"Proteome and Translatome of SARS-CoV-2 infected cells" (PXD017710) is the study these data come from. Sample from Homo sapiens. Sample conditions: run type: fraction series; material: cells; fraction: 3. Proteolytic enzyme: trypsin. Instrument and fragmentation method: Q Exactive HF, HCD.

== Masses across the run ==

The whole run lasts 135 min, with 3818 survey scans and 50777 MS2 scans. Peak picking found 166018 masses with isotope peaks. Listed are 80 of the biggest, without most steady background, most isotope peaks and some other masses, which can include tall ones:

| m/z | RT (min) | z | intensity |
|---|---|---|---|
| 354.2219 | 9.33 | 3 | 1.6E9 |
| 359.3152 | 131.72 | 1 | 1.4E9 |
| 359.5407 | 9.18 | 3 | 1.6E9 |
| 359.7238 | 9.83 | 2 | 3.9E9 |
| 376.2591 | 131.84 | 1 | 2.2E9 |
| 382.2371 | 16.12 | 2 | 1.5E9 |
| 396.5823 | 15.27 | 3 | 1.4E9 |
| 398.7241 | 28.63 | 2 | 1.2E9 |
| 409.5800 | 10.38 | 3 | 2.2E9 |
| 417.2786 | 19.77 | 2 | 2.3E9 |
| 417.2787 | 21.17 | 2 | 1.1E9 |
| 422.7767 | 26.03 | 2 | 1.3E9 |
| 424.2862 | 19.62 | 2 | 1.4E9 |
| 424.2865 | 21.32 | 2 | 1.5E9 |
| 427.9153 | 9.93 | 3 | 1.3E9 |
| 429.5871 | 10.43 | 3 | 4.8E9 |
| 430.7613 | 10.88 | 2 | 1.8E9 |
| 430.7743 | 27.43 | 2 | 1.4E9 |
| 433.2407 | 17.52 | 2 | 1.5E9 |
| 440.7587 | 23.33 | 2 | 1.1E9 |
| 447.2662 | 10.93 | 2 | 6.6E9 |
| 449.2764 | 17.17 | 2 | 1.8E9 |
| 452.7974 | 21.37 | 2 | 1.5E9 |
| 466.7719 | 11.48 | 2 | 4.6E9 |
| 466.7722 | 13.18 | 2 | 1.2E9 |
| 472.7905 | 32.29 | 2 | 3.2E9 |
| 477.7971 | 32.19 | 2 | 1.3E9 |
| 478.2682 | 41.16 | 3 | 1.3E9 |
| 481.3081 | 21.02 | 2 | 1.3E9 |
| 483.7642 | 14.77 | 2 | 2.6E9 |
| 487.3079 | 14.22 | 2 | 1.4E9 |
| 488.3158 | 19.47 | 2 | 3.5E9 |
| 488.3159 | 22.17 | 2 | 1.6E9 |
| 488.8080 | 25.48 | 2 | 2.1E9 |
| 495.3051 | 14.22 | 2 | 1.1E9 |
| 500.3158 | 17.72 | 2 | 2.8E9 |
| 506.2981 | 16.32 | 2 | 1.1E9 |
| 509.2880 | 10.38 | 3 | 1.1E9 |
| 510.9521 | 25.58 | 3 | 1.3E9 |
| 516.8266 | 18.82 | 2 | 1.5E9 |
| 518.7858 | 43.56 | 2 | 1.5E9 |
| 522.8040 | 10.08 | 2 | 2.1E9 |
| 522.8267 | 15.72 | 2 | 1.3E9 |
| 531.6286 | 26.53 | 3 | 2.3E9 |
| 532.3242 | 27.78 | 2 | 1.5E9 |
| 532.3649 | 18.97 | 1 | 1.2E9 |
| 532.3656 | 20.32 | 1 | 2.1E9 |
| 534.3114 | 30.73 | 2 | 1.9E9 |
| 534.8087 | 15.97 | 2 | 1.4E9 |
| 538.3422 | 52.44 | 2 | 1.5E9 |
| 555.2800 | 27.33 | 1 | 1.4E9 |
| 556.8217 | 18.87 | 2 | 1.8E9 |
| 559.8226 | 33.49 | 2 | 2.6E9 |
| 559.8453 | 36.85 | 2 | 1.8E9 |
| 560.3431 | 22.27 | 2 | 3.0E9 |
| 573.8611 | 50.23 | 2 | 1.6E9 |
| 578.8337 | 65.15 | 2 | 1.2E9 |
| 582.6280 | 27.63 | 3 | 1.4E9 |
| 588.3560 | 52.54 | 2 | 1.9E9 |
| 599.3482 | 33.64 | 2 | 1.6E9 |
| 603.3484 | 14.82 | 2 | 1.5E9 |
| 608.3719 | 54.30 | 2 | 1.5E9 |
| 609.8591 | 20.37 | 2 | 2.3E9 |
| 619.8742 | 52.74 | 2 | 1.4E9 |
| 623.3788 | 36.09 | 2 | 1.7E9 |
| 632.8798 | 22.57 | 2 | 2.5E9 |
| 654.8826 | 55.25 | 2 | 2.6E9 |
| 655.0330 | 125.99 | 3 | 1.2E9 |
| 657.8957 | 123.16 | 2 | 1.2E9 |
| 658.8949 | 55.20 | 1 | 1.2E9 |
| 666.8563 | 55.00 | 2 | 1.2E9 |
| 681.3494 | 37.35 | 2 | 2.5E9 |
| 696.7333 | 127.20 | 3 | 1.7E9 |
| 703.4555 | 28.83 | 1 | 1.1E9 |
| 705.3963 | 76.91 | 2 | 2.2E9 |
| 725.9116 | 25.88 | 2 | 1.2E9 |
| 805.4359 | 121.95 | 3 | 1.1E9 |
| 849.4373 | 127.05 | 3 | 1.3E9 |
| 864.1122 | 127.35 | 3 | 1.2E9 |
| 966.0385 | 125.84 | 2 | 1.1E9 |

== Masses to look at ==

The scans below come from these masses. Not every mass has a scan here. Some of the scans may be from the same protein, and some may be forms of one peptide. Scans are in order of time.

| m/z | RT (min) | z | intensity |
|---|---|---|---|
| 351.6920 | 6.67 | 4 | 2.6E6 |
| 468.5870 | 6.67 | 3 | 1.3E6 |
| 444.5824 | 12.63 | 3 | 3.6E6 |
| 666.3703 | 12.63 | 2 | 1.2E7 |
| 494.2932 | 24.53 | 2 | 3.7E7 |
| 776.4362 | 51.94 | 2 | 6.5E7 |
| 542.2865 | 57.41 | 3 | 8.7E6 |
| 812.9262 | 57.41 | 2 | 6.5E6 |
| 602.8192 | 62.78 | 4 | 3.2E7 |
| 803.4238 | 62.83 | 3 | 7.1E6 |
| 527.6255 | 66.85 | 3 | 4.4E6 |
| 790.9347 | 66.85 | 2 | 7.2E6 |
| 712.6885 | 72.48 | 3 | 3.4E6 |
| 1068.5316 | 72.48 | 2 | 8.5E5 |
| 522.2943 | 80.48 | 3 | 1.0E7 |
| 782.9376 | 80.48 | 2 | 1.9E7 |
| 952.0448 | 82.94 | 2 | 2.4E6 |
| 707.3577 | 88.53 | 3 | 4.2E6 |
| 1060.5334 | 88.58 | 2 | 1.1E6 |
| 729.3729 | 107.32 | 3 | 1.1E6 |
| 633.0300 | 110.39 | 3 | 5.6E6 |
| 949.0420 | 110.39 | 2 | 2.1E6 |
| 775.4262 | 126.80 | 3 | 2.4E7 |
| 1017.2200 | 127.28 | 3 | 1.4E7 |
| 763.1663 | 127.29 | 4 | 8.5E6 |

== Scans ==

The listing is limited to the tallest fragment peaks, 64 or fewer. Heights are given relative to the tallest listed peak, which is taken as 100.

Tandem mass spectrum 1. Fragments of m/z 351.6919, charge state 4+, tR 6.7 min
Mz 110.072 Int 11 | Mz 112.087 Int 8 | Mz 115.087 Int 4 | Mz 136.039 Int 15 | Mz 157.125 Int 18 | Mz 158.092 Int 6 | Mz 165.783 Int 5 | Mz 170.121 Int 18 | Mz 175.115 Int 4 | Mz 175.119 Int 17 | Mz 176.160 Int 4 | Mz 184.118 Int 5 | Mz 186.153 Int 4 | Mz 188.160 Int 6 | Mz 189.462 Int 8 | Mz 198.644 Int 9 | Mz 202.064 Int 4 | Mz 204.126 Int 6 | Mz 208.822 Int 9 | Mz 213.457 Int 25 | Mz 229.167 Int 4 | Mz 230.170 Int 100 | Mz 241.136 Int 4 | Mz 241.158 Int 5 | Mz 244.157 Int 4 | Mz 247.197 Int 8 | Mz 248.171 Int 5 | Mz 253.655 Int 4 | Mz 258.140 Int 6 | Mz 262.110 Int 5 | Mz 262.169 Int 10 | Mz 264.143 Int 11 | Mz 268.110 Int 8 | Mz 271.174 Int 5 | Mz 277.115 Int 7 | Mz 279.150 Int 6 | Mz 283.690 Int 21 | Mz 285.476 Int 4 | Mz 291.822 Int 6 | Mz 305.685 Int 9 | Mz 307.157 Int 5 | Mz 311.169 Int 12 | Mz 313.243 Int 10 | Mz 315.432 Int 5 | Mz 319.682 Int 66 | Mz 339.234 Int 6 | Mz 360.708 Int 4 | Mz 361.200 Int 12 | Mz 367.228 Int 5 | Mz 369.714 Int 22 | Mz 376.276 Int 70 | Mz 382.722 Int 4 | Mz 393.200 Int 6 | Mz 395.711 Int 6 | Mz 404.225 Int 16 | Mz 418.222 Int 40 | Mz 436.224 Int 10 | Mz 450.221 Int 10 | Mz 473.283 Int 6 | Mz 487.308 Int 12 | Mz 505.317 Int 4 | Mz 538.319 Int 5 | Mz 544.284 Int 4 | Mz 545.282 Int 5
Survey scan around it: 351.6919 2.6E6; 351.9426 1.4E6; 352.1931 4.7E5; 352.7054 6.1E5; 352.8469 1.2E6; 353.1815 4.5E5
Identified fragments: 376.276 [y1], 505.317 [y2], 367.228 [b1], 184.118 [b1(2+)], 262.169 [b2(2+)], 175.115 [b2(3+)], 319.682 [b3(2+)], 213.457 [b3(3+)], 393.200 [b4(2+)], 450.221 [b5(2+)], 487.308 [y2-H2O], 244.157 [y2-H2O(2+)], 253.655 [b2-NH3(2+)], 311.169 [b3-NH3(2+)], 339.234 [a1], 110.072 [imm(H)], 112.087 [imm(R-NH3)], 230.170 [whole tag]
First choice: (+229.16)-HRDM(+15.99)NEK(+229.16) (secure, 98%)

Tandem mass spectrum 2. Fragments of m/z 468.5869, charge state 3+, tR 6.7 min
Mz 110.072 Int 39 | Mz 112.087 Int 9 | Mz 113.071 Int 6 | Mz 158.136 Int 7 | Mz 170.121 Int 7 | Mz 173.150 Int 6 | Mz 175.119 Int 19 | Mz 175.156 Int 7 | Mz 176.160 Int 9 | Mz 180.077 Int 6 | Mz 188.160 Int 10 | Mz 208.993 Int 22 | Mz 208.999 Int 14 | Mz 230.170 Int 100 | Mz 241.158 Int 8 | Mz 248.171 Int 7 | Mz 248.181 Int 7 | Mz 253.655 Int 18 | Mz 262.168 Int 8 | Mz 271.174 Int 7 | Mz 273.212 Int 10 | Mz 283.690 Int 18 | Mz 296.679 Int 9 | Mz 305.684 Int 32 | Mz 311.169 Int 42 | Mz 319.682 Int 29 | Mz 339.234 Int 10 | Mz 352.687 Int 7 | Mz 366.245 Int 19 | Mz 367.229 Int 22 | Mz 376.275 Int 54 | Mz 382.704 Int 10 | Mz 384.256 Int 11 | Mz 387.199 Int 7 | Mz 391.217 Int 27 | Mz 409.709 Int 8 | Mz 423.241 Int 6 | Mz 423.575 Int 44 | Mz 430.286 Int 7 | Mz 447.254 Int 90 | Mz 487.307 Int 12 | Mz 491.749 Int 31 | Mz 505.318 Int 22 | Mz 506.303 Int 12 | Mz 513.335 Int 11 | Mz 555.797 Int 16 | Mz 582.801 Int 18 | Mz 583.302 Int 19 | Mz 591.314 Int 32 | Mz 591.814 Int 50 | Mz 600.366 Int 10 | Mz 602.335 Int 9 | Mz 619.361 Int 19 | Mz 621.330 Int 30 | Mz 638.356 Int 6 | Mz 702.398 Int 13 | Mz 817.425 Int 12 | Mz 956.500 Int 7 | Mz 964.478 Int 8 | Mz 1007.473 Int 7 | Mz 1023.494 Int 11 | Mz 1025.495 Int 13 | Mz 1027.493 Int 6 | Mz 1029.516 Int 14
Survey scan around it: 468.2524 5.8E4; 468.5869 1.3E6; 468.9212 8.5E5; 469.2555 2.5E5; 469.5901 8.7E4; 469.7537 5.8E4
Same neutral mass as scan 1, in a different charge state and at about the same time. Shared peaks include that scan's b1, b2(2+), b3(2+), y1 and y2.
Identified fragments: 376.275 [y1], 505.318 [y2], 619.361 [y3], 367.229 [b1], 262.168 [b2(2+)], 638.356 [b3], 319.682 [b3(2+)], 487.307 [y2-H2O], 602.335 [y3-NH3], 702.398 [y4-CH4SO], 817.425 [y5-CH4SO], 506.303 [b2-NH3], 253.655 [b2-NH3(2+)], 621.330 [b3-NH3], 311.169 [b3-NH3(2+)], 964.478 [b6-CH4SO], 339.234 [a1], 447.254 [parent-CH4SO(3+)], 110.072 [imm(H)], 112.087 [imm(R-NH3)], 230.170 [whole tag]
First choice: (+229.16)-HRDM(+15.99)NEK(+229.16) (secure, 99%)

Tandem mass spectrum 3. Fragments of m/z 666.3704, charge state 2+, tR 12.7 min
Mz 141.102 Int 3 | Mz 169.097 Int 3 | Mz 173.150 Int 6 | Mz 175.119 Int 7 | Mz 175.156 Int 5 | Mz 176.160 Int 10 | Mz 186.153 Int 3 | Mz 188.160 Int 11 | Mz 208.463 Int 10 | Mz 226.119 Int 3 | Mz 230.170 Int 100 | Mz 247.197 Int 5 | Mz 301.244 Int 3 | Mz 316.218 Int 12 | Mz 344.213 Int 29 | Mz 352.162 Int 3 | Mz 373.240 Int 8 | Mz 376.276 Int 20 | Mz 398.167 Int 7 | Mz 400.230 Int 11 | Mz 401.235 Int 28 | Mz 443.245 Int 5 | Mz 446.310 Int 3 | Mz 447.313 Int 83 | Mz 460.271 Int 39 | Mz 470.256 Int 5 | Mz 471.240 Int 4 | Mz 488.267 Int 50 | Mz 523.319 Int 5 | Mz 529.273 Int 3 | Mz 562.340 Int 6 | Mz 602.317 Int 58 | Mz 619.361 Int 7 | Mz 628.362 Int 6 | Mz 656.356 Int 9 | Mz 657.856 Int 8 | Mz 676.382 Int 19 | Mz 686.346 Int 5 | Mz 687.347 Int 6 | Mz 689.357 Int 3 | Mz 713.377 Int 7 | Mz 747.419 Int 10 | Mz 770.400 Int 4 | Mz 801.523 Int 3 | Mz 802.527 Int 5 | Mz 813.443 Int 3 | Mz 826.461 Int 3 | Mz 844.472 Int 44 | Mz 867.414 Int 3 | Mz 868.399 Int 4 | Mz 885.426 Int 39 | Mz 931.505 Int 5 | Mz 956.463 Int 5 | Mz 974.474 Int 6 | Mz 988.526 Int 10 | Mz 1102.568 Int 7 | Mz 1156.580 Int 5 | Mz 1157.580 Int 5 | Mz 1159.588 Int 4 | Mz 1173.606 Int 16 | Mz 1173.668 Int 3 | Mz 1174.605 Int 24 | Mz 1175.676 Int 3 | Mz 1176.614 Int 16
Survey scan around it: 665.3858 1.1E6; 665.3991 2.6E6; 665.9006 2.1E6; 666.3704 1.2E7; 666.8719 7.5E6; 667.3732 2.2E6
Identified fragments: 376.276 [y1], 447.313 [y2], 562.340 [y3], 619.361 [y4], 676.382 [y5], 747.419 [y6], 844.472 [y7], 931.505 [y8], 988.526 [y9], 344.213 [b1], 401.235 [b2], 488.267 [b3], 656.356 [b5], 713.377 [b6], 770.400 [b7], 885.426 [b8], 956.463 [b9], 826.461 [y7-H2O], 470.256 [b3-H2O], 471.240 [b3-NH3], 867.414 [b8-H2O], 868.399 [b8-NH3], 316.218 [a1], 373.240 [a2], 460.271 [a3], 628.362 [a5], 657.856 [parent-NH3(2+)], 141.102 [internal PA-CO], 169.097 [internal PA], 226.119 [internal PAG], 398.167 [internal PAGGD], 230.170 [whole tag]
First choice: (+229.16)-NGSPAGGDAK(+229.16) (secure, 99%)

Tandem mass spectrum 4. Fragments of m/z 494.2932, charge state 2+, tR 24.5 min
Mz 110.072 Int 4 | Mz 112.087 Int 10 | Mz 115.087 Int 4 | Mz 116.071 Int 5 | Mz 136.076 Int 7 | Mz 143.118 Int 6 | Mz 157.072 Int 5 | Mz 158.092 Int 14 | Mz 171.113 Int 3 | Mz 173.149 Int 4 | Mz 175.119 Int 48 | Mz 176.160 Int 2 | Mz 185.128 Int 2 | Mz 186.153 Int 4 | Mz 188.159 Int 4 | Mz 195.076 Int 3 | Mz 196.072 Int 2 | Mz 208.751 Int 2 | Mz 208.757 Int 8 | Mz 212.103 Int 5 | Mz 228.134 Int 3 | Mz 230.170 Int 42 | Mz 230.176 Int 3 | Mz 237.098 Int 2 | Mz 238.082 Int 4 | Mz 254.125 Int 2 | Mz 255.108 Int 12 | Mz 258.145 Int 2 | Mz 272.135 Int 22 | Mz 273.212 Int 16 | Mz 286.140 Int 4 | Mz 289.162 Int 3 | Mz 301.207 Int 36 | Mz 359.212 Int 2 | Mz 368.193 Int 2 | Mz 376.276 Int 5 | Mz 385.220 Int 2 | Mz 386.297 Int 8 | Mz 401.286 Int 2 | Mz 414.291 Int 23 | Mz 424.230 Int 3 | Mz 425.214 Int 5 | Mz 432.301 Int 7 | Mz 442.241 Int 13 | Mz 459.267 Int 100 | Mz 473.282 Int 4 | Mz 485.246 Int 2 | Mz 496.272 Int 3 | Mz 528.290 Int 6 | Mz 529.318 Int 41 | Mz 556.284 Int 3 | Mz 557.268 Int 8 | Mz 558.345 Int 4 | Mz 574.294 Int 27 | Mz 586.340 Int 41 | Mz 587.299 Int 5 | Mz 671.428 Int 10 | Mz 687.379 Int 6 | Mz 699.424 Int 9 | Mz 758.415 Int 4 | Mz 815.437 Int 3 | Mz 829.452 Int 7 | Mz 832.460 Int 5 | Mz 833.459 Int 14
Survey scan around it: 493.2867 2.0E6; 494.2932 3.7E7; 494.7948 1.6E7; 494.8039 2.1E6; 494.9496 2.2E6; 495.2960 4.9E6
Identified fragments: 175.119 [y1], 289.162 [y2], 459.267 [y4], 574.294 [y5], 687.379 [y6], 301.207 [b1], 414.291 [b2], 529.318 [b3], 586.340 [b4], 699.424 [b5], 158.092 [y1-NH3], 272.135 [y2-NH3], 385.220 [y3-NH3], 442.241 [y4-NH3], 556.284 [y5-H2O], 557.268 [y5-NH3], 273.212 [a1], 386.297 [a2], 558.345 [a4], 671.428 [a5], 143.118 [internal GL-CO], 171.113 [internal GL], 228.134 [internal LN], 286.140 [internal IDG], 112.087 [imm(R-NH3)], 230.170 [whole tag]
First choice: (+229.16)-AIDGLNR (secure, 99%)

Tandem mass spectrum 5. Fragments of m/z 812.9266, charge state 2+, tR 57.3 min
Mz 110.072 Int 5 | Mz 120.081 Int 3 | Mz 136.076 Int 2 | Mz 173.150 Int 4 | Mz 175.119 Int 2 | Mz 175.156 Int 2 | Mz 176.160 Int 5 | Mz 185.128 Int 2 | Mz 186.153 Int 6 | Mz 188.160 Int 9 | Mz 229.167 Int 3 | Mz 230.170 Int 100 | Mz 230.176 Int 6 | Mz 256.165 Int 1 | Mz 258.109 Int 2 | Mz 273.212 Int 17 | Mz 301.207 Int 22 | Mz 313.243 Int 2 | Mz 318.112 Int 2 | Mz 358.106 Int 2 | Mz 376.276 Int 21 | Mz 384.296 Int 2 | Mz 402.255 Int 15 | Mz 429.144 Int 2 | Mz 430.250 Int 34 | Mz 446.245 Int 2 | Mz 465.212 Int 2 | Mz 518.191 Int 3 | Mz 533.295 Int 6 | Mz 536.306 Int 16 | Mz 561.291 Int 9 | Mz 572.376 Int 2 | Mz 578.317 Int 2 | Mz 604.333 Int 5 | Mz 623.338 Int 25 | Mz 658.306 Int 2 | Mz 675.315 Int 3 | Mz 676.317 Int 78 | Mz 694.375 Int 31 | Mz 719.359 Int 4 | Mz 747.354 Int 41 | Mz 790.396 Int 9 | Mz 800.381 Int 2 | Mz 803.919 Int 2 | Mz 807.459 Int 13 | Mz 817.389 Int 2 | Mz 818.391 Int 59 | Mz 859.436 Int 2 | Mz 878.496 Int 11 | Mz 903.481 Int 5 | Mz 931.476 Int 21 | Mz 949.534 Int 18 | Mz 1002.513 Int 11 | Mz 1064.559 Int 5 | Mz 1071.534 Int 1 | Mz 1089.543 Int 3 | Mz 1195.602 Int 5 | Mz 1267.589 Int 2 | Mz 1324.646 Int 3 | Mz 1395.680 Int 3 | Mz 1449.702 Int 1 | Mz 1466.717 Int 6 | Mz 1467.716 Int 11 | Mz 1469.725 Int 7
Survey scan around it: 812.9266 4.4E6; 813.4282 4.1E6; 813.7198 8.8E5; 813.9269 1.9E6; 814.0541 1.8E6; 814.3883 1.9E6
Identified fragments: 376.276 [y1], 536.306 [y2], 623.338 [y3], 694.375 [y4], 807.459 [y5], 878.496 [y6], 949.534 [y7], 1064.559 [y8], 1195.602 [y9], 1324.646 [y10], 301.207 [b1], 430.250 [b2], 561.291 [b3], 676.317 [b4], 747.354 [b5], 818.391 [b6], 931.476 [b7], 1002.513 [b8], 1089.543 [b9], 658.306 [b4-H2O], 800.381 [b6-H2O], 1071.534 [b9-H2O], 273.212 [a1], 402.255 [a2], 533.295 [a3], 719.359 [a5], 790.396 [a6], 903.481 [a7], 803.919 [parent-H2O(2+)], 185.128 [internal AI], 256.165 [internal AAI], 258.109 [internal DAA], 318.112 [internal MDA], 230.170 [whole tag]
First choice: (+229.16)-AEMDAAIASC(+57.02)K(+229.16) (secure, 99%)

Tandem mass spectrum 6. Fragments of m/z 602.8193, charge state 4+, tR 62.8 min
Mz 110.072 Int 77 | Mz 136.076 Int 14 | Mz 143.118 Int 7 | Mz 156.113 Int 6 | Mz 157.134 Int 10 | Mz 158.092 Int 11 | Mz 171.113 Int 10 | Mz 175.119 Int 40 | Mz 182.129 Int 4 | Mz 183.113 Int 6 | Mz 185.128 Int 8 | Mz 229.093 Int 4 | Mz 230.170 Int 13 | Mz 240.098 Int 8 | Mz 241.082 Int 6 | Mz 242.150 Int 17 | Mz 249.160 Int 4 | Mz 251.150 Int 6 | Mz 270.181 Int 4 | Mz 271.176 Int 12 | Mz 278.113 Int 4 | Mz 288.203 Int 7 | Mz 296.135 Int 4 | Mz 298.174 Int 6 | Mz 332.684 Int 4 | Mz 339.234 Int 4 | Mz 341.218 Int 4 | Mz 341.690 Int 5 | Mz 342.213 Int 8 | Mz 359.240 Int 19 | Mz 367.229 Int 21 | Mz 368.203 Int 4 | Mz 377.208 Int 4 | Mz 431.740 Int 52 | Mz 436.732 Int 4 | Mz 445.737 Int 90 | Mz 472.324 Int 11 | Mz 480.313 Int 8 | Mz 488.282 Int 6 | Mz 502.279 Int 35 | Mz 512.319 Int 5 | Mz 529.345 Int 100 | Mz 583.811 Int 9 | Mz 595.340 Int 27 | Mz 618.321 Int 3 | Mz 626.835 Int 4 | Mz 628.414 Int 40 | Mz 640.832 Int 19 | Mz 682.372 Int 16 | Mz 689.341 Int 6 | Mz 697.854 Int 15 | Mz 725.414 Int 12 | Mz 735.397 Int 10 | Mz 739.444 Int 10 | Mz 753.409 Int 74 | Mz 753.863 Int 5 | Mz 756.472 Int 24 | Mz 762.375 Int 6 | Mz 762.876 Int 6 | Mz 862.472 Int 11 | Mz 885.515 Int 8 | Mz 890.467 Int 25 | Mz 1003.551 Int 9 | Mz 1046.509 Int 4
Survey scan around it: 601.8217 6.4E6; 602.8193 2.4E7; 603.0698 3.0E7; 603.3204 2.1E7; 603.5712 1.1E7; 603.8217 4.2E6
Identified fragments: 175.119 [y1], 288.203 [y2], 359.240 [y3], 472.324 [y4], 529.345 [y5], 628.414 [y6], 756.472 [y7], 885.515 [y8], 367.229 [b1], 480.313 [b2], 595.340 [b3], 298.174 [b3(2+)], 682.372 [b4], 341.690 [b4(2+)], 753.409 [b5], 377.208 [b5(2+)], 890.467 [b6], 445.737 [b6(2+)], 1003.551 [b7], 502.279 [b7(2+)], 583.811 [b8(2+)], 640.832 [b9(2+)], 697.854 [b10(2+)], 762.375 [b11(2+)], 158.092 [y1-NH3], 271.176 [y2-NH3], 342.213 [y3-NH3], 512.319 [y5-NH3], 739.444 [y7-NH3], 332.684 [b4-H2O(2+)], 735.397 [b5-H2O], 368.203 [b5-H2O(2+)], 436.732 [b6-H2O(2+)], 689.341 [b10-NH3(2+)], 753.863 [b11-NH3(2+)], 339.234 [a1], 725.414 [a5], 862.472 [a6], 143.118 [internal GL-CO], 157.134 [internal LA-CO], 171.113 [internal GL], 185.128 [internal LA], 229.093 [internal NN], 242.150 [internal GLA], 251.150 [internal HL], 270.181 [internal VGL], 278.113 [internal YN], 296.135 [internal SAH], 341.218 [internal VGLA], 110.072 [imm(H)], 136.076 [imm(Y)], 230.170 [whole tag], 762.876 [b11(2+) iso1]
First choice: (+229.16)-HIDSAHLYNNEEQVGLAIR (secure, 99%)

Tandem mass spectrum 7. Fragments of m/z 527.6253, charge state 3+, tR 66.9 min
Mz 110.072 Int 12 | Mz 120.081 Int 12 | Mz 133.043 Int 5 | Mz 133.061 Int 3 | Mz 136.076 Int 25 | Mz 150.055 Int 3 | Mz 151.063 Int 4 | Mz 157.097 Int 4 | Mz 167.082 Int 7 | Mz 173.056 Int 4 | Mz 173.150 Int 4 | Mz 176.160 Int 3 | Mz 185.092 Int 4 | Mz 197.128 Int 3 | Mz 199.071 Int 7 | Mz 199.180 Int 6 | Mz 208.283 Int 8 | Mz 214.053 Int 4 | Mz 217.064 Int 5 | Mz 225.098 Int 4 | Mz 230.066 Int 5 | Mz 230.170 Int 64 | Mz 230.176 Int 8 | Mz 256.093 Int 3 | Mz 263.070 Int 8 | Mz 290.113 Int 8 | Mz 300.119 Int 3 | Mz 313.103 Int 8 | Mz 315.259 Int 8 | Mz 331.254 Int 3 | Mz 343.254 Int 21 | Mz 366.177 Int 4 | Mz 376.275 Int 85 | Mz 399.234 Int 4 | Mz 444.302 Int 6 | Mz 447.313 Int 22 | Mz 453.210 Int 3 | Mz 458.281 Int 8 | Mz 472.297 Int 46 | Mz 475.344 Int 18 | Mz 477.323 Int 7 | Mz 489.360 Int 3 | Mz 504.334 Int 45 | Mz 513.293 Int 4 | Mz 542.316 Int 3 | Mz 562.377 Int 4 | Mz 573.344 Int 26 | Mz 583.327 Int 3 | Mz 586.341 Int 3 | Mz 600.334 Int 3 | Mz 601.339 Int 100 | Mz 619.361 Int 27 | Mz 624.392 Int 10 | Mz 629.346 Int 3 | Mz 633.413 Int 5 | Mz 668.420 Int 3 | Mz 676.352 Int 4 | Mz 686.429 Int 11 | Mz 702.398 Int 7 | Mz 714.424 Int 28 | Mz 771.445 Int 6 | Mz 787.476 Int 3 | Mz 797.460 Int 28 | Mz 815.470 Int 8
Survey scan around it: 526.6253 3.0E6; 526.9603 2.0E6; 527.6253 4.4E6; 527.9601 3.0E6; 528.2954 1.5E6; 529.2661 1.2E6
Identified fragments: 376.275 [y1], 447.313 [y2], 504.334 [y3], 619.361 [y4], 343.254 [b1], 472.297 [b2], 601.339 [b3], 714.424 [b4], 815.470 [b5], 702.398 [y5-CH4SO], 583.327 [b3-H2O], 797.460 [b5-H2O], 315.259 [a1], 444.302 [a2], 573.344 [a3], 686.429 [a4], 787.476 [a5], 173.056 [internal DG], 263.070 [internal M(+15.99)D], 230.170 [whole tag]
First choice: (+229.16)-LEELTM(+15.99)DGAK(+229.16) (secure, 99%)

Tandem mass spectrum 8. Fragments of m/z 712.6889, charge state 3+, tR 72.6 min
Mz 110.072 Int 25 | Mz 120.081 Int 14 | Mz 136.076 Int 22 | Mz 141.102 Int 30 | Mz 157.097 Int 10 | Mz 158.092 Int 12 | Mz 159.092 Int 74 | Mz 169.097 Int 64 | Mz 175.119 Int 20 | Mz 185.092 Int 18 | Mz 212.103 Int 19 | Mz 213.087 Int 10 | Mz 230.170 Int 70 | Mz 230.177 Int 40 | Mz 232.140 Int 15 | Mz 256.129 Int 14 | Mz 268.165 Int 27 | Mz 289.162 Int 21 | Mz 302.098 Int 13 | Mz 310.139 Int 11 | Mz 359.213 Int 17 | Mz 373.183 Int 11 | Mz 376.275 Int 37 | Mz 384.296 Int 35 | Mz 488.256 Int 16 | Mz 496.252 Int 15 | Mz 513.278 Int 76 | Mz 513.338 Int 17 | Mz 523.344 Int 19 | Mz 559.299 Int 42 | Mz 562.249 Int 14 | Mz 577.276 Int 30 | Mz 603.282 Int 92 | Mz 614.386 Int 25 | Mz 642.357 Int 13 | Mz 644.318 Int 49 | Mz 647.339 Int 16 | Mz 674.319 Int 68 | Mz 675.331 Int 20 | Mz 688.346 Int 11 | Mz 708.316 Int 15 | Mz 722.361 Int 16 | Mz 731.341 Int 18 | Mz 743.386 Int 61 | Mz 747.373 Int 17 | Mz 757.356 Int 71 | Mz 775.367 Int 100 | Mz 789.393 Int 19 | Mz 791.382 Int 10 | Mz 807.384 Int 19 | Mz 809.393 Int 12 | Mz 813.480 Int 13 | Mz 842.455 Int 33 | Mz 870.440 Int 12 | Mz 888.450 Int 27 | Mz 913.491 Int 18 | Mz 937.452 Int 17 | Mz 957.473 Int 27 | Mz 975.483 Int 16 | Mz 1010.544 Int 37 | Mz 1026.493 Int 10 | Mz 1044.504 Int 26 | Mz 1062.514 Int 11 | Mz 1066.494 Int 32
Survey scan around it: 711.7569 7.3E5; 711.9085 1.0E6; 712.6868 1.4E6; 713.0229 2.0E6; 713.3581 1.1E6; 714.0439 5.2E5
Identified fragments: 175.119 [y1], 232.140 [y2], 577.276 [y5], 708.316 [y6], 807.384 [y7], 359.213 [b1], 488.256 [b2], 603.282 [b3], 674.319 [b4], 775.367 [b5], 888.450 [b6], 975.483 [b7], 1062.514 [b8], 158.092 [y1-NH3], 513.278 [y5-CH4SO], 644.318 [y6-CH4SO], 743.386 [y7-CH4SO], 842.455 [y8-CH4SO], 913.491 [y9-CH4SO], 1010.544 [y10-CH4SO], 757.356 [b5-H2O], 870.440 [b6-H2O], 957.473 [b7-H2O], 1044.504 [b8-H2O], 747.373 [a5], 256.129 [internal SPA], 268.165 [internal PAV], 230.170 [whole tag]
First choice: (+229.16)-EEDATLSSPAVVMPTM(+15.99)GR (probable, 95%); alternatively (+229.16)-EEDATLSSPAVVM(+15.99)PTMGR (outside chance, 5%)
The site of the modification is ambiguous.

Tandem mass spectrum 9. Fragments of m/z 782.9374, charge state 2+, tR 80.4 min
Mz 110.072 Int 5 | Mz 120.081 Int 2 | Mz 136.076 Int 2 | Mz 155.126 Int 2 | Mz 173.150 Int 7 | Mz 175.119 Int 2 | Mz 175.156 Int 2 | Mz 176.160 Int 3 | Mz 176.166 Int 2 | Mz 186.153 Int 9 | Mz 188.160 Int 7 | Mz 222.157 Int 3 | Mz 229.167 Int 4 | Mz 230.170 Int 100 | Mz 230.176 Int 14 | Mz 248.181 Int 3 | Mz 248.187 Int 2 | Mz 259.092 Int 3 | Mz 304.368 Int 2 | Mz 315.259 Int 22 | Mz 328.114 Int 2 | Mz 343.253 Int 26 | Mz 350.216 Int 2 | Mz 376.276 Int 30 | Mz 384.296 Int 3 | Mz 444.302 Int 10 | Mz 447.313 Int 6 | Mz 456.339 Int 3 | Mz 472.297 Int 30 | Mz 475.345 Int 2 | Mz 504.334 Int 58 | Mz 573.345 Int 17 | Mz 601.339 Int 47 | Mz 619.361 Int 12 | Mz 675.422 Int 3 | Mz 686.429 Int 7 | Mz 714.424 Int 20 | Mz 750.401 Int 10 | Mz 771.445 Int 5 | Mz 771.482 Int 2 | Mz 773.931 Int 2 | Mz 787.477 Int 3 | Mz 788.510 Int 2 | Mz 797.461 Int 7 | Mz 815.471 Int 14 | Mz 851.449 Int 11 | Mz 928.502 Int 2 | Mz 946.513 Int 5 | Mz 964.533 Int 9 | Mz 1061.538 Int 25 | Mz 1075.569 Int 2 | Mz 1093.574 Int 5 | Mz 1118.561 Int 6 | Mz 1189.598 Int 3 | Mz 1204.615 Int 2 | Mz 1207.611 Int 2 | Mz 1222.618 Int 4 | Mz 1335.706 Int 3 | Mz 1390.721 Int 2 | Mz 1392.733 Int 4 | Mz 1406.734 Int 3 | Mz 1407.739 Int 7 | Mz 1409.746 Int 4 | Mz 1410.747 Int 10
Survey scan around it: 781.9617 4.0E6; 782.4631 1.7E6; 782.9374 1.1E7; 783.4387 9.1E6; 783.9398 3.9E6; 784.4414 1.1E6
Against scan 7, this peptide measures about 15.99 Da lighter. Recurring here: scan 7's b2, b3, b4, b5, y1, y2, y3 and y4.
Identified fragments: 376.276 [y1], 447.313 [y2], 504.334 [y3], 619.361 [y4], 750.401 [y5], 851.449 [y6], 964.533 [y7], 1093.574 [y8], 1222.618 [y9], 343.253 [b1], 472.297 [b2], 601.339 [b3], 714.424 [b4], 815.471 [b5], 946.513 [b6], 1061.538 [b7], 1118.561 [b8], 1189.598 [b9], 1075.569 [y8-H2O], 1204.615 [y9-H2O], 797.461 [b5-H2O], 928.502 [b6-H2O], 315.259 [a1], 444.302 [a2], 573.345 [a3], 686.429 [a4], 787.477 [a5], 773.931 [parent-H2O(2+)], 259.092 [internal EE], 230.170 [whole tag]
First choice: (+229.16)-LEELTMDGAK(+229.16) (secure, 99%)

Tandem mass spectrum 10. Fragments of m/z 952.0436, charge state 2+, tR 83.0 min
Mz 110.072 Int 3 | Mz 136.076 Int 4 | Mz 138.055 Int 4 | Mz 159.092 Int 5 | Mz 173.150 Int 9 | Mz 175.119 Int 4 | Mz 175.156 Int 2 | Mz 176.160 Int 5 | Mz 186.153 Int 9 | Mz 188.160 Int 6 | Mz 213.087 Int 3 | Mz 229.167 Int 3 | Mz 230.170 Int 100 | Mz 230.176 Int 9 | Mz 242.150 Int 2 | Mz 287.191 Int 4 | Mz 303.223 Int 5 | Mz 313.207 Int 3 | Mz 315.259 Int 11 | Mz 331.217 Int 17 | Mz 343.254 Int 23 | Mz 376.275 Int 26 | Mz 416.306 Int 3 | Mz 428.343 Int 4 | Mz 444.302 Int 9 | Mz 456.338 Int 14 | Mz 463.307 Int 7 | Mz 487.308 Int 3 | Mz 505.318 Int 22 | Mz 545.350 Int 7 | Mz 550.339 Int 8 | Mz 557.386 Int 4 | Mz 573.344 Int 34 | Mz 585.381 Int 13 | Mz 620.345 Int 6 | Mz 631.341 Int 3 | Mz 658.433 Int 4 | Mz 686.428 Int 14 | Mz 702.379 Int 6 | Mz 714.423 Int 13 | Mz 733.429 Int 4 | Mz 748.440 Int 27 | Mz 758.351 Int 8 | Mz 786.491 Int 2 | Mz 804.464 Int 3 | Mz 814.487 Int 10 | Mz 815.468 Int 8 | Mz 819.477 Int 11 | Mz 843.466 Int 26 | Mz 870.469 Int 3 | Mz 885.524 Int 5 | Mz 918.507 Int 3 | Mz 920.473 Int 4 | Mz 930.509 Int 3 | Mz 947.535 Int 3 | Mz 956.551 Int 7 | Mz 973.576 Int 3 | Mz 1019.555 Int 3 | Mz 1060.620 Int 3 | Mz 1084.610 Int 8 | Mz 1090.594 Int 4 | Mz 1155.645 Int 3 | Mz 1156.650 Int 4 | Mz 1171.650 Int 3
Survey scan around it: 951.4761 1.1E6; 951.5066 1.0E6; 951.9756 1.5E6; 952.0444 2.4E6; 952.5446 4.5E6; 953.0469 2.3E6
Identified fragments: 376.275 [y1], 463.307 [y2], 550.339 [y3], 748.440 [y5], 819.477 [y6], 947.535 [y7], 1060.620 [y8], 343.254 [b1], 456.338 [b2], 585.381 [b3], 714.423 [b4], 843.466 [b5], 956.551 [b6], 1084.610 [b7], 1155.645 [b8], 930.509 [y7-NH3], 1171.650 [y9-H2O], 315.259 [a1], 428.343 [a2], 557.386 [a3], 686.428 [a4], 815.468 [a5], 230.170 [whole tag]
First choice: (+229.16)-LLEEEIQAPTSSK(+229.16) (secure, 99%)

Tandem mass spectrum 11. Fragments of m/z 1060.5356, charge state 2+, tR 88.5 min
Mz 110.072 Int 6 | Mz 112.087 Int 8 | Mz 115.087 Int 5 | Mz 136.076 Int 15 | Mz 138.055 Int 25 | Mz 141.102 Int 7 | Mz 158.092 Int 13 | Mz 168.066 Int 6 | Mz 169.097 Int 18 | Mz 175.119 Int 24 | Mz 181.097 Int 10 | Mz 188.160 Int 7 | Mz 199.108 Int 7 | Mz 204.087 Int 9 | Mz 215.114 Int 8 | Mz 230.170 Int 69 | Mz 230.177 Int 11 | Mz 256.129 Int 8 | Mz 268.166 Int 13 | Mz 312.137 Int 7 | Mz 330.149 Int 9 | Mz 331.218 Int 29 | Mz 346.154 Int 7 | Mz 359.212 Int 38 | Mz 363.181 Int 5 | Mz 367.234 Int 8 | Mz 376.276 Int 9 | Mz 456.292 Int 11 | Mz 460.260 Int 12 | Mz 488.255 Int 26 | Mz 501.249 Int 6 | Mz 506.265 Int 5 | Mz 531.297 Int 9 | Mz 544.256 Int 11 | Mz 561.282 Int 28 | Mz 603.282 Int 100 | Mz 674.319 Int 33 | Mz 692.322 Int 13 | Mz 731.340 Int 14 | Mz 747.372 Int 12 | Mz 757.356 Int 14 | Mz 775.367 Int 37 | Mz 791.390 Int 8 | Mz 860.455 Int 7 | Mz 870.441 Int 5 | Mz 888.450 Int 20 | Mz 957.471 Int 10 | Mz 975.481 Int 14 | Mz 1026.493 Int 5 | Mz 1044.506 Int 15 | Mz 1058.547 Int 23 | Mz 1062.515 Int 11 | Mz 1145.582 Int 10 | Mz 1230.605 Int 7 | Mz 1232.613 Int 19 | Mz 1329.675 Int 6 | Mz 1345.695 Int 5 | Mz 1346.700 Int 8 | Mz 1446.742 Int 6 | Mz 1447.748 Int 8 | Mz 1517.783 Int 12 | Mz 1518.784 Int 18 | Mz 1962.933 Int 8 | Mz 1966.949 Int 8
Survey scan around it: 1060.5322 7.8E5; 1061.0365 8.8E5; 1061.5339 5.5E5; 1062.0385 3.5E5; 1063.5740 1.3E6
Compared with scan 8, this peptide measures about 15.99 Da lighter. Recurring here: scan 8's b2, b3, b4, b5, b6, b7, b8 and y1. Moved by the same mass: that scan's y5 to 561.282, y6 to 692.322, y7 to 791.390.
Identified fragments: 175.119 [y1], 363.181 [y3], 561.282 [y5], 692.322 [y6], 791.390 [y7], 1058.547 [y10], 1145.582 [y11], 1232.613 [y12], 1345.695 [y13], 1446.742 [y14], 1517.783 [y15], 359.212 [b1], 488.255 [b2], 603.282 [b3], 674.319 [b4], 775.367 [b5], 888.450 [b6], 975.481 [b7], 1062.515 [b8], 1230.605 [b10], 1329.675 [b11], 158.092 [y1-NH3], 215.114 [y2-NH3], 346.154 [y3-NH3], 544.256 [y5-NH3], 757.356 [b5-H2O], 870.441 [b6-H2O], 957.471 [b7-H2O], 1044.506 [b8-H2O], 331.218 [a1], 460.260 [a2], 747.372 [a5], 860.455 [a6], 141.102 [internal PA-CO], 169.097 [internal PA], 181.097 [internal PT-H2O], 199.108 [internal PT], 256.129 [internal SPA], 268.166 [internal PAV], 312.137 [internal MPT-H2O], 330.149 [internal MPT], 367.234 [internal PAVV], 112.087 [imm(R-NH3)], 230.170 [whole tag], 1346.700 [y13 iso1], 1447.748 [y14 iso1], 1518.784 [y15 iso1]
First choice: (+229.16)-EEDATLSSPAVVMPTMGR (secure, 99%)

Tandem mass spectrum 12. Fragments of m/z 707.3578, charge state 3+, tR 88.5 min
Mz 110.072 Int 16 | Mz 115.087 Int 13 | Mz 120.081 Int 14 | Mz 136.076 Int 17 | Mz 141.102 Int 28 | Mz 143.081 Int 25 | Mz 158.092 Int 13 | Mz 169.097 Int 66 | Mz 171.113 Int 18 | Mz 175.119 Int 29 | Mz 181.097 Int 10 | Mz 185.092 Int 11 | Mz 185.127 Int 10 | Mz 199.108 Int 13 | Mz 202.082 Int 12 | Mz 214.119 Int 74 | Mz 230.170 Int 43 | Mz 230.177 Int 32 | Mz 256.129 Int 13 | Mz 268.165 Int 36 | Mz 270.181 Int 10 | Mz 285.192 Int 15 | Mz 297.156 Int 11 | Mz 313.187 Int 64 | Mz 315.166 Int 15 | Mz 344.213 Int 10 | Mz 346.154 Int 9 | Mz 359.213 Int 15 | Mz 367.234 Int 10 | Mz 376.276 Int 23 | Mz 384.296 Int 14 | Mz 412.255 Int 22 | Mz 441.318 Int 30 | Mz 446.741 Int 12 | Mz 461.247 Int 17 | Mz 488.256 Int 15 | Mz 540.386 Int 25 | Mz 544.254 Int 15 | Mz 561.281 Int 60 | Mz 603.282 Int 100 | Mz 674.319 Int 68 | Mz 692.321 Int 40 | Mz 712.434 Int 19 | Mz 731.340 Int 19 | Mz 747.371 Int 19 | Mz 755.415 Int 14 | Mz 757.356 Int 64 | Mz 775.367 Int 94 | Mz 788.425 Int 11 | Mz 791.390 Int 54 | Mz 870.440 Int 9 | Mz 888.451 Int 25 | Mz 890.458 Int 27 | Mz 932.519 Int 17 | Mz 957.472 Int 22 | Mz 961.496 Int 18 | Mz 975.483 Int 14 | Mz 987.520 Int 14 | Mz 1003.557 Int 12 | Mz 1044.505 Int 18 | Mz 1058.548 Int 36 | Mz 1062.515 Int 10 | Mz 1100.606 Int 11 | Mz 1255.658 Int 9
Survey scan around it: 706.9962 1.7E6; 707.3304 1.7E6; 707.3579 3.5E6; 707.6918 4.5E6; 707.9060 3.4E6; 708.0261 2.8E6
The same neutral mass as scan 11, at another charge and at about the same time. Recurring here: that scan's b6, b7, b8, y1, y5, y6, y7 and y10.
Identified fragments: 175.119 [y1], 561.281 [y5], 692.321 [y6], 791.390 [y7], 890.458 [y8], 961.496 [y9], 1058.548 [y10], 359.213 [b1], 488.256 [b2], 603.282 [b3], 674.319 [b4], 775.367 [b5], 888.451 [b6], 975.483 [b7], 1062.515 [b8], 158.092 [y1-NH3], 346.154 [y3-NH3], 544.254 [y5-NH3], 757.356 [b5-H2O], 870.440 [b6-H2O], 957.472 [b7-H2O], 1044.505 [b8-H2O], 747.371 [a5], 141.102 [internal PA-CO], 169.097 [internal PA], 171.113 [internal AV], 181.097 [internal PT-H2O], 185.092 [internal SP], 199.108 [internal PT], 256.129 [internal SPA], 268.165 [internal PAV], 270.181 [internal AVV], 367.234 [internal PAVV], 230.170 [whole tag]
First choice: (+229.16)-EEDATLSSPAVVMPTMGR (secure, 99%)

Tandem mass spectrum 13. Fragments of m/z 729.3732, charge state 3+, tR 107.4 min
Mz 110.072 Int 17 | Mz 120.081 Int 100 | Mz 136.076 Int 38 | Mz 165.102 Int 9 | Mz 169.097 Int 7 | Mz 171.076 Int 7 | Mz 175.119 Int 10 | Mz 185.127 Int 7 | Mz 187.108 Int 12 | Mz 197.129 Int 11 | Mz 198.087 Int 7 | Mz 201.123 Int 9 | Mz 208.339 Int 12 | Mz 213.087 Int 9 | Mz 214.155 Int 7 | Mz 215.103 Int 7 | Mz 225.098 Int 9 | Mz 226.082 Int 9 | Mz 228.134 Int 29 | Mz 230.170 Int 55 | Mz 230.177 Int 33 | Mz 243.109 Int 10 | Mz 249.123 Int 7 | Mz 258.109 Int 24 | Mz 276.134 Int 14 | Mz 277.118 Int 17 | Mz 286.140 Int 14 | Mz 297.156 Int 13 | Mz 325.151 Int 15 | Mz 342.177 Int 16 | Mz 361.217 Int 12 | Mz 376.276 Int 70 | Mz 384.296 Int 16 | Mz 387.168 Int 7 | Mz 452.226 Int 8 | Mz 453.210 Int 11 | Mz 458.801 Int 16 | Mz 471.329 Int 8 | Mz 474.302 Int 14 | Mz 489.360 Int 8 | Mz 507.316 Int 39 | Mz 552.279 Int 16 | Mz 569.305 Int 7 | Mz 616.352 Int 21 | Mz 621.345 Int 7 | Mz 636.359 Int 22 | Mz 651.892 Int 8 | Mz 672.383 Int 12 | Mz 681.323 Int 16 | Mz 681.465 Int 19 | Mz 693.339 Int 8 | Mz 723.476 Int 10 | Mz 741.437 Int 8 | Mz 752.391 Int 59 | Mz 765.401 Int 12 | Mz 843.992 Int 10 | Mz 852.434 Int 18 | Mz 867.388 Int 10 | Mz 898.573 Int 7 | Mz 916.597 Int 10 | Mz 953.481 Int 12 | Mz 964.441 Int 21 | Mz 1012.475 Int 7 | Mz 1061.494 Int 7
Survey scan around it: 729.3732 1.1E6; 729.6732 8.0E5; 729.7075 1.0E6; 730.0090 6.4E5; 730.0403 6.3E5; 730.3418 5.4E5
Identified fragments: 376.276 [y1], 507.316 [y2], 636.359 [y3], 765.401 [y4], 852.434 [y5], 953.481 [y6], 243.109 [b2], 342.177 [b3], 569.305 [b5], 225.098 [b2-H2O], 226.082 [b2-NH3], 325.151 [b3-NH3], 452.226 [b4-H2O], 453.210 [b4-NH3], 552.279 [b5-NH3], 120.081 [imm(F)], 230.170 [whole tag]
First choice: QNVQVFEFQLTSEEMK(+229.16) (secure, 99%)

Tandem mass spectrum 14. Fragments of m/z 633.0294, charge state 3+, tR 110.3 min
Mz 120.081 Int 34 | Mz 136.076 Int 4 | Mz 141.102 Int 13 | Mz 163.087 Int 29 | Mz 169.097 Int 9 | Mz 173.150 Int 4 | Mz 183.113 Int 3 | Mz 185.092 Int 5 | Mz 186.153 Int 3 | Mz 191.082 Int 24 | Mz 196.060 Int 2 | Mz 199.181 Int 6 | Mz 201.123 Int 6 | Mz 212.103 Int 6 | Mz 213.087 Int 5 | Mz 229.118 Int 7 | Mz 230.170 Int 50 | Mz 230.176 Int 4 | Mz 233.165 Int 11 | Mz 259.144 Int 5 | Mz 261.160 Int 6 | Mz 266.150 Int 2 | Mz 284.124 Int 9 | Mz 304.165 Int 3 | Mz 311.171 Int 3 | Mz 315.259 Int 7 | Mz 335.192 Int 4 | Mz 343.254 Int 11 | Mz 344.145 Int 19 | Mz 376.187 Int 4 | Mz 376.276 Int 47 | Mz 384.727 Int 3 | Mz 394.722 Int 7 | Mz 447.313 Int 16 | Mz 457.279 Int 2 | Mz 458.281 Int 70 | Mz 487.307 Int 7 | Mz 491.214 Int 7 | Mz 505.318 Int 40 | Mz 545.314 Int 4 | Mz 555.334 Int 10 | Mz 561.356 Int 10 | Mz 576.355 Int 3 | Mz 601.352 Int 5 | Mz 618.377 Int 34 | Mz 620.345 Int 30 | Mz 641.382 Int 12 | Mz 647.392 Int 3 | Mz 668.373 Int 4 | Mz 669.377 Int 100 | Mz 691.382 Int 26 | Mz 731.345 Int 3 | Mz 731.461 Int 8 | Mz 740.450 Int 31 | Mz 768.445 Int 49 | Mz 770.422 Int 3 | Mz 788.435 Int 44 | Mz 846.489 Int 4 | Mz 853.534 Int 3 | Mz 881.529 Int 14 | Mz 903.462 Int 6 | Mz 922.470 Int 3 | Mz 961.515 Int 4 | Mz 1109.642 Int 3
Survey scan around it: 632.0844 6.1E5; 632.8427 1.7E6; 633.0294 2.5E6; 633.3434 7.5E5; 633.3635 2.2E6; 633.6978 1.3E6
Identified fragments: 376.276 [y1], 505.318 [y2], 620.345 [y3], 691.382 [y4], 788.435 [y5], 394.722 [y5(2+)], 903.462 [y6], 343.254 [b1], 458.281 [b2], 555.334 [b3], 669.377 [b4], 768.445 [b5], 881.529 [b6], 1109.642 [b8], 487.307 [y2-H2O], 770.422 [y5-H2O], 315.259 [a1], 641.382 [a4], 740.450 [a5], 853.534 [a6], 141.102 [internal PA-CO], 169.097 [internal PA], 185.092 [internal DP-CO], 201.123 [internal LD-CO], 212.103 [internal PN], 213.087 [internal DP], 229.118 [internal LD], 284.124 [internal DPA], 311.171 [internal PNV], 230.170 [whole tag]
First choice: (+229.16)-IDPNVLLDPADEK(+229.16) (secure, 99%)
Likely co-fragmented peptide: (+229.16)-SLDFTELDVAAEK(+229.16) (3+, m/z 632.68): 545.314 [b3], 576.355 [y3], 647.392 [y4], 922.470 [b6]

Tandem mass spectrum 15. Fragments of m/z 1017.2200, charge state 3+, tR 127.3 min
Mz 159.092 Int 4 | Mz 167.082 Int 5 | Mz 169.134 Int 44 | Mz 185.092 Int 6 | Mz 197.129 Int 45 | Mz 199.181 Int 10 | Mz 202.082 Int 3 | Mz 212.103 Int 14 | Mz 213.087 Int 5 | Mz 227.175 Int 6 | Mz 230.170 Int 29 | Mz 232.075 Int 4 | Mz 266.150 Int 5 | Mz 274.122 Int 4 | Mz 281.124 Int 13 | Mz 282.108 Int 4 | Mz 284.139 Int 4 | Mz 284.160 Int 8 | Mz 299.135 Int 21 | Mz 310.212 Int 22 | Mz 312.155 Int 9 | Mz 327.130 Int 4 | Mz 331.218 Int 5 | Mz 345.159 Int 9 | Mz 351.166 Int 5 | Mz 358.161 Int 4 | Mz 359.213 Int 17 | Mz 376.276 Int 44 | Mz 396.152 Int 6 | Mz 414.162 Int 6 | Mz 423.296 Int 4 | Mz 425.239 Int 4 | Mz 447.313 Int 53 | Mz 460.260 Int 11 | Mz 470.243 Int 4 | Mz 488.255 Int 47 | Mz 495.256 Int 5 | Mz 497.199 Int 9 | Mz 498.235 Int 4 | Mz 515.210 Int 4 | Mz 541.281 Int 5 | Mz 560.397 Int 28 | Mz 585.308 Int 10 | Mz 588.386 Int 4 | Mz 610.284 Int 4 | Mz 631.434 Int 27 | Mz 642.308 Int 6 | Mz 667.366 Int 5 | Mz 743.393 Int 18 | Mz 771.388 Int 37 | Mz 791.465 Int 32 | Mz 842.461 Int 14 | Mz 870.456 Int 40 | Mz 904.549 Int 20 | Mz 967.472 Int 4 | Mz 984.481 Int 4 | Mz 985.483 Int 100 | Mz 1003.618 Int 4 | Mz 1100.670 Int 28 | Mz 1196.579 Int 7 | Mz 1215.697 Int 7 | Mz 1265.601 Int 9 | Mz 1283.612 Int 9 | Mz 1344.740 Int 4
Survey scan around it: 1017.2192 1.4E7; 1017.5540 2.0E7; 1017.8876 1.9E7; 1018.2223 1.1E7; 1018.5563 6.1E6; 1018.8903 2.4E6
Identified fragments: 376.276 [y1], 447.313 [y2], 560.397 [y3], 631.434 [y4], 791.465 [y5], 904.549 [y6], 1003.618 [y7], 1100.670 [y8], 1215.697 [y9], 1344.740 [y10], 359.213 [b1], 488.255 [b2], 585.308 [b3], 771.388 [b4], 870.456 [b5], 985.483 [b6], 1196.579 [b8], 1283.612 [b9], 470.243 [b2-H2O], 967.472 [b6-H2O], 1265.601 [b9-H2O], 331.218 [a1], 460.260 [a2], 743.393 [a4], 842.461 [a5], 167.082 [internal SP-H2O], 169.134 [internal PV-CO], 185.092 [internal SP], 197.129 [internal PV], 199.181 [internal LL-CO], 202.082 [internal NS], 212.103 [internal PN], 213.087 [internal DP], 227.175 [internal LL], 232.075 [internal C(+57.02)A], 266.150 [internal SPV-H2O], 274.122 [internal LC(+57.02)], 281.124 [internal PNS-H2O], 284.139 [internal PW], 284.160 [internal SPV], 299.135 [internal PNS], 310.212 [internal PVL], 312.155 [internal VDP], 327.130 [internal DPN], 345.159 [internal LC(+57.02)A], 358.161 [internal LED], 414.162 [internal DPNS], 423.296 [internal PVLL], 425.239 [internal DPVL], 495.256 [internal PNSPV], 498.235 [internal PWVD], 541.281 [internal PVLC(+57.02)A], 667.366 [internal PVLLED], 159.092 [imm(W)], 230.170 [whole tag]
First choice: (+229.16)-EEPWVDPNSPVLLEDPVLC(+57.02)ALAK(+229.16) (secure, 99%)

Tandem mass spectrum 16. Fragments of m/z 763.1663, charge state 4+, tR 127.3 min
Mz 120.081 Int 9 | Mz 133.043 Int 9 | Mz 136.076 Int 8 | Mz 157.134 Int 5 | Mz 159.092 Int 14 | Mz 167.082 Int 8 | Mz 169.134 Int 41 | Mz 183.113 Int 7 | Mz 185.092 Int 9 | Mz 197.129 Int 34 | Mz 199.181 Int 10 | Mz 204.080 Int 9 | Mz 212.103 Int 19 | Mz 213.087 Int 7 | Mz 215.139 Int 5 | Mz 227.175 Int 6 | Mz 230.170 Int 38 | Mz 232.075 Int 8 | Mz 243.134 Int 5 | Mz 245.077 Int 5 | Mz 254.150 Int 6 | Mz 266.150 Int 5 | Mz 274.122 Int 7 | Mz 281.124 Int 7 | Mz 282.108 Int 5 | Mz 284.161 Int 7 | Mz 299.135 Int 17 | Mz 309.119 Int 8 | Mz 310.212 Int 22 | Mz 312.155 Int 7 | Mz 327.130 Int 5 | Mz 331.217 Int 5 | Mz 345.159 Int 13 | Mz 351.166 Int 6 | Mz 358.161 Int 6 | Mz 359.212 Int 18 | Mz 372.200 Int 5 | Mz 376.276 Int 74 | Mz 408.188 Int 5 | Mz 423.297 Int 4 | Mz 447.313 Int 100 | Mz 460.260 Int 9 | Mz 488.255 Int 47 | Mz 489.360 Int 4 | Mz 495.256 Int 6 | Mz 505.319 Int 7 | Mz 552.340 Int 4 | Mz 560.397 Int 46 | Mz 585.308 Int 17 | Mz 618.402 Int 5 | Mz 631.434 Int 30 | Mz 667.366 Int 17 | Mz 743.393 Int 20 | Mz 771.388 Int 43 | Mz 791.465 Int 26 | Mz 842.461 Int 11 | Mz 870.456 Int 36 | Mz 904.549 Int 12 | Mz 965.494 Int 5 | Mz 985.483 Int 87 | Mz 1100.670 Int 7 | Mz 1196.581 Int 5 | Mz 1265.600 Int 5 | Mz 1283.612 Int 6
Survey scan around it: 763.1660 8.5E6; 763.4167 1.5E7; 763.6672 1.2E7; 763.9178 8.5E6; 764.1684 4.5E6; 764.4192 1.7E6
Same neutral mass as scan 15, in a different charge state and at about the same time. Shared peaks include that scan's b9, y1, y2, y3, y4, y5, y6 and y8.
Identified fragments: 376.276 [y1], 447.313 [y2], 560.397 [y3], 631.434 [y4], 791.465 [y5], 904.549 [y6], 1100.670 [y8], 359.212 [b1], 488.255 [b2], 585.308 [b3], 771.388 [b4], 870.456 [b5], 985.483 [b6], 1196.581 [b8], 1283.612 [b9], 1265.600 [b9-H2O], 331.217 [a1], 460.260 [a2], 743.393 [a4], 842.461 [a5], 167.082 [internal SP-H2O], 169.134 [internal PV-CO], 185.092 [internal SP], 197.129 [internal PV], 199.181 [internal LL-CO], 204.080 [internal C(+57.02)A-CO], 212.103 [internal PN], 213.087 [internal DP], 215.139 [internal LE-CO], 227.175 [internal LL], 232.075 [internal C(+57.02)A], 243.134 [internal LE], 245.077 [internal ED], 266.150 [internal SPV-H2O], 274.122 [internal LC(+57.02)], 281.124 [internal PNS-H2O], 284.161 [internal SPV], 299.135 [internal PNS], 310.212 [internal PVL], 312.155 [internal VDP], 327.130 [internal DPN], 345.159 [internal LC(+57.02)A], 358.161 [internal LED], 423.297 [internal PVLL], 495.256 [internal PNSPV], 552.340 [internal PVLLE], 667.366 [internal PVLLED], 133.043 [imm(C(cam))], 159.092 [imm(W)], 230.170 [whole tag]
First choice: (+229.16)-EEPWVDPNSPVLLEDPVLC(+57.02)ALAK(+229.16) (secure, 99%)

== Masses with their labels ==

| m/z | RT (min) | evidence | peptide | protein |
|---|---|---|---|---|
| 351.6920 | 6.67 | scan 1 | (+229.16)-HRDM(+15.99)NEK(+229.16) | PAF1 |
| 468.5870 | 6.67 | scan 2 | (+229.16)-HRDM(+15.99)NEK(+229.16) | PAF1 |
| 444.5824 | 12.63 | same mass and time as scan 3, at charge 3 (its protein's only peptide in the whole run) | (+229.16)-NGSPAGGDAK(+229.16) | LPGAT1 (rests on one peptide) |
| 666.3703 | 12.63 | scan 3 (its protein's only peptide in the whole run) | (+229.16)-NGSPAGGDAK(+229.16) | LPGAT1 (rests on one peptide) |
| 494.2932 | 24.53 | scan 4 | (+229.16)-AIDGLNR | AKR1C1 (or a close relative) |
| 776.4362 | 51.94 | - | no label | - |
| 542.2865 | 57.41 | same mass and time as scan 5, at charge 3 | (+229.16)-AEMDAAIASC(+57.02)K(+229.16) | ALDH6A1 |
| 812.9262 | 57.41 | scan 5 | (+229.16)-AEMDAAIASC(+57.02)K(+229.16) | ALDH6A1 |
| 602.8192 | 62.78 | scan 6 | (+229.16)-HIDSAHLYNNEEQVGLAIR | AKR1C1 (or a close relative) |
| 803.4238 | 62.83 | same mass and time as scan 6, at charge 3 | (+229.16)-HIDSAHLYNNEEQVGLAIR | AKR1C1 (or a close relative) |
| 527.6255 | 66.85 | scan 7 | (+229.16)-LEELTM(+15.99)DGAK(+229.16) | NOP56 |
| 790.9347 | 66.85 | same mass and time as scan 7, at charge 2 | (+229.16)-LEELTM(+15.99)DGAK(+229.16) | NOP56 |
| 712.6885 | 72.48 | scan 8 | (+229.16)-EEDATLSSPAVVMPTM(+15.99)GR (site uncertain) | ALDH6A1 |
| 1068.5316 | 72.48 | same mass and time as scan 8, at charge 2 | (+229.16)-EEDATLSSPAVVMPTM(+15.99)GR (site uncertain) | ALDH6A1 |
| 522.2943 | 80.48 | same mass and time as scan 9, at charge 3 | (+229.16)-LEELTMDGAK(+229.16) | NOP56 |
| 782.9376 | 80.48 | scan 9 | (+229.16)-LEELTMDGAK(+229.16) | NOP56 |
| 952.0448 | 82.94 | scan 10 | (+229.16)-LLEEEIQAPTSSK(+229.16) | PAF1 |
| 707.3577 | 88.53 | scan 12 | (+229.16)-EEDATLSSPAVVMPTMGR | ALDH6A1 |
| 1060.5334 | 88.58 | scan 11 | (+229.16)-EEDATLSSPAVVMPTMGR | ALDH6A1 |
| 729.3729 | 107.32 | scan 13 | QNVQVFEFQLTSEEMK(+229.16) | AKR1C1 (or a close relative) |
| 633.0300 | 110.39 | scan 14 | (+229.16)-IDPNVLLDPADEK(+229.16) | PAF1 |
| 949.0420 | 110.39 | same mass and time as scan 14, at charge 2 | (+229.16)-IDPNVLLDPADEK(+229.16) | PAF1 |
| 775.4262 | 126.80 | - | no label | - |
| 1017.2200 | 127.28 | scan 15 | (+229.16)-EEPWVDPNSPVLLEDPVLC(+57.02)ALAK(+229.16) | AKR1C1 (or a close relative) |
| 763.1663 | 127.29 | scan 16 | (+229.16)-EEPWVDPNSPVLLEDPVLC(+57.02)ALAK(+229.16) | AKR1C1 (or a close relative) |

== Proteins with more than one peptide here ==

- Scans 1, 2, 10 and 14: 3 peptides of RNA polymerase II-associated factor 1 homolog (PAF1, Q8N7H5). These scans cover residues 94-119 and 353-359 of its 531 residues.
- Scans 4, 6, 13, 15 and 16: 4 peptides of Aldo-keto reductase family 1 member C1 (AKR1C1, Q04828). These scans cover residues 48-66, 224-246 and 279-301 of its 323 residues. Each could also come from a close relative.
- Scans 5, 8, 11 and 12: 2 peptides of Methylmalonate-semialdehyde/malonate-semialdehyde dehydrogenase [acylating], mitochondrial (ALDH6A1, Q02252). These scans cover residues 77-87 and 518-535 of its 535 residues.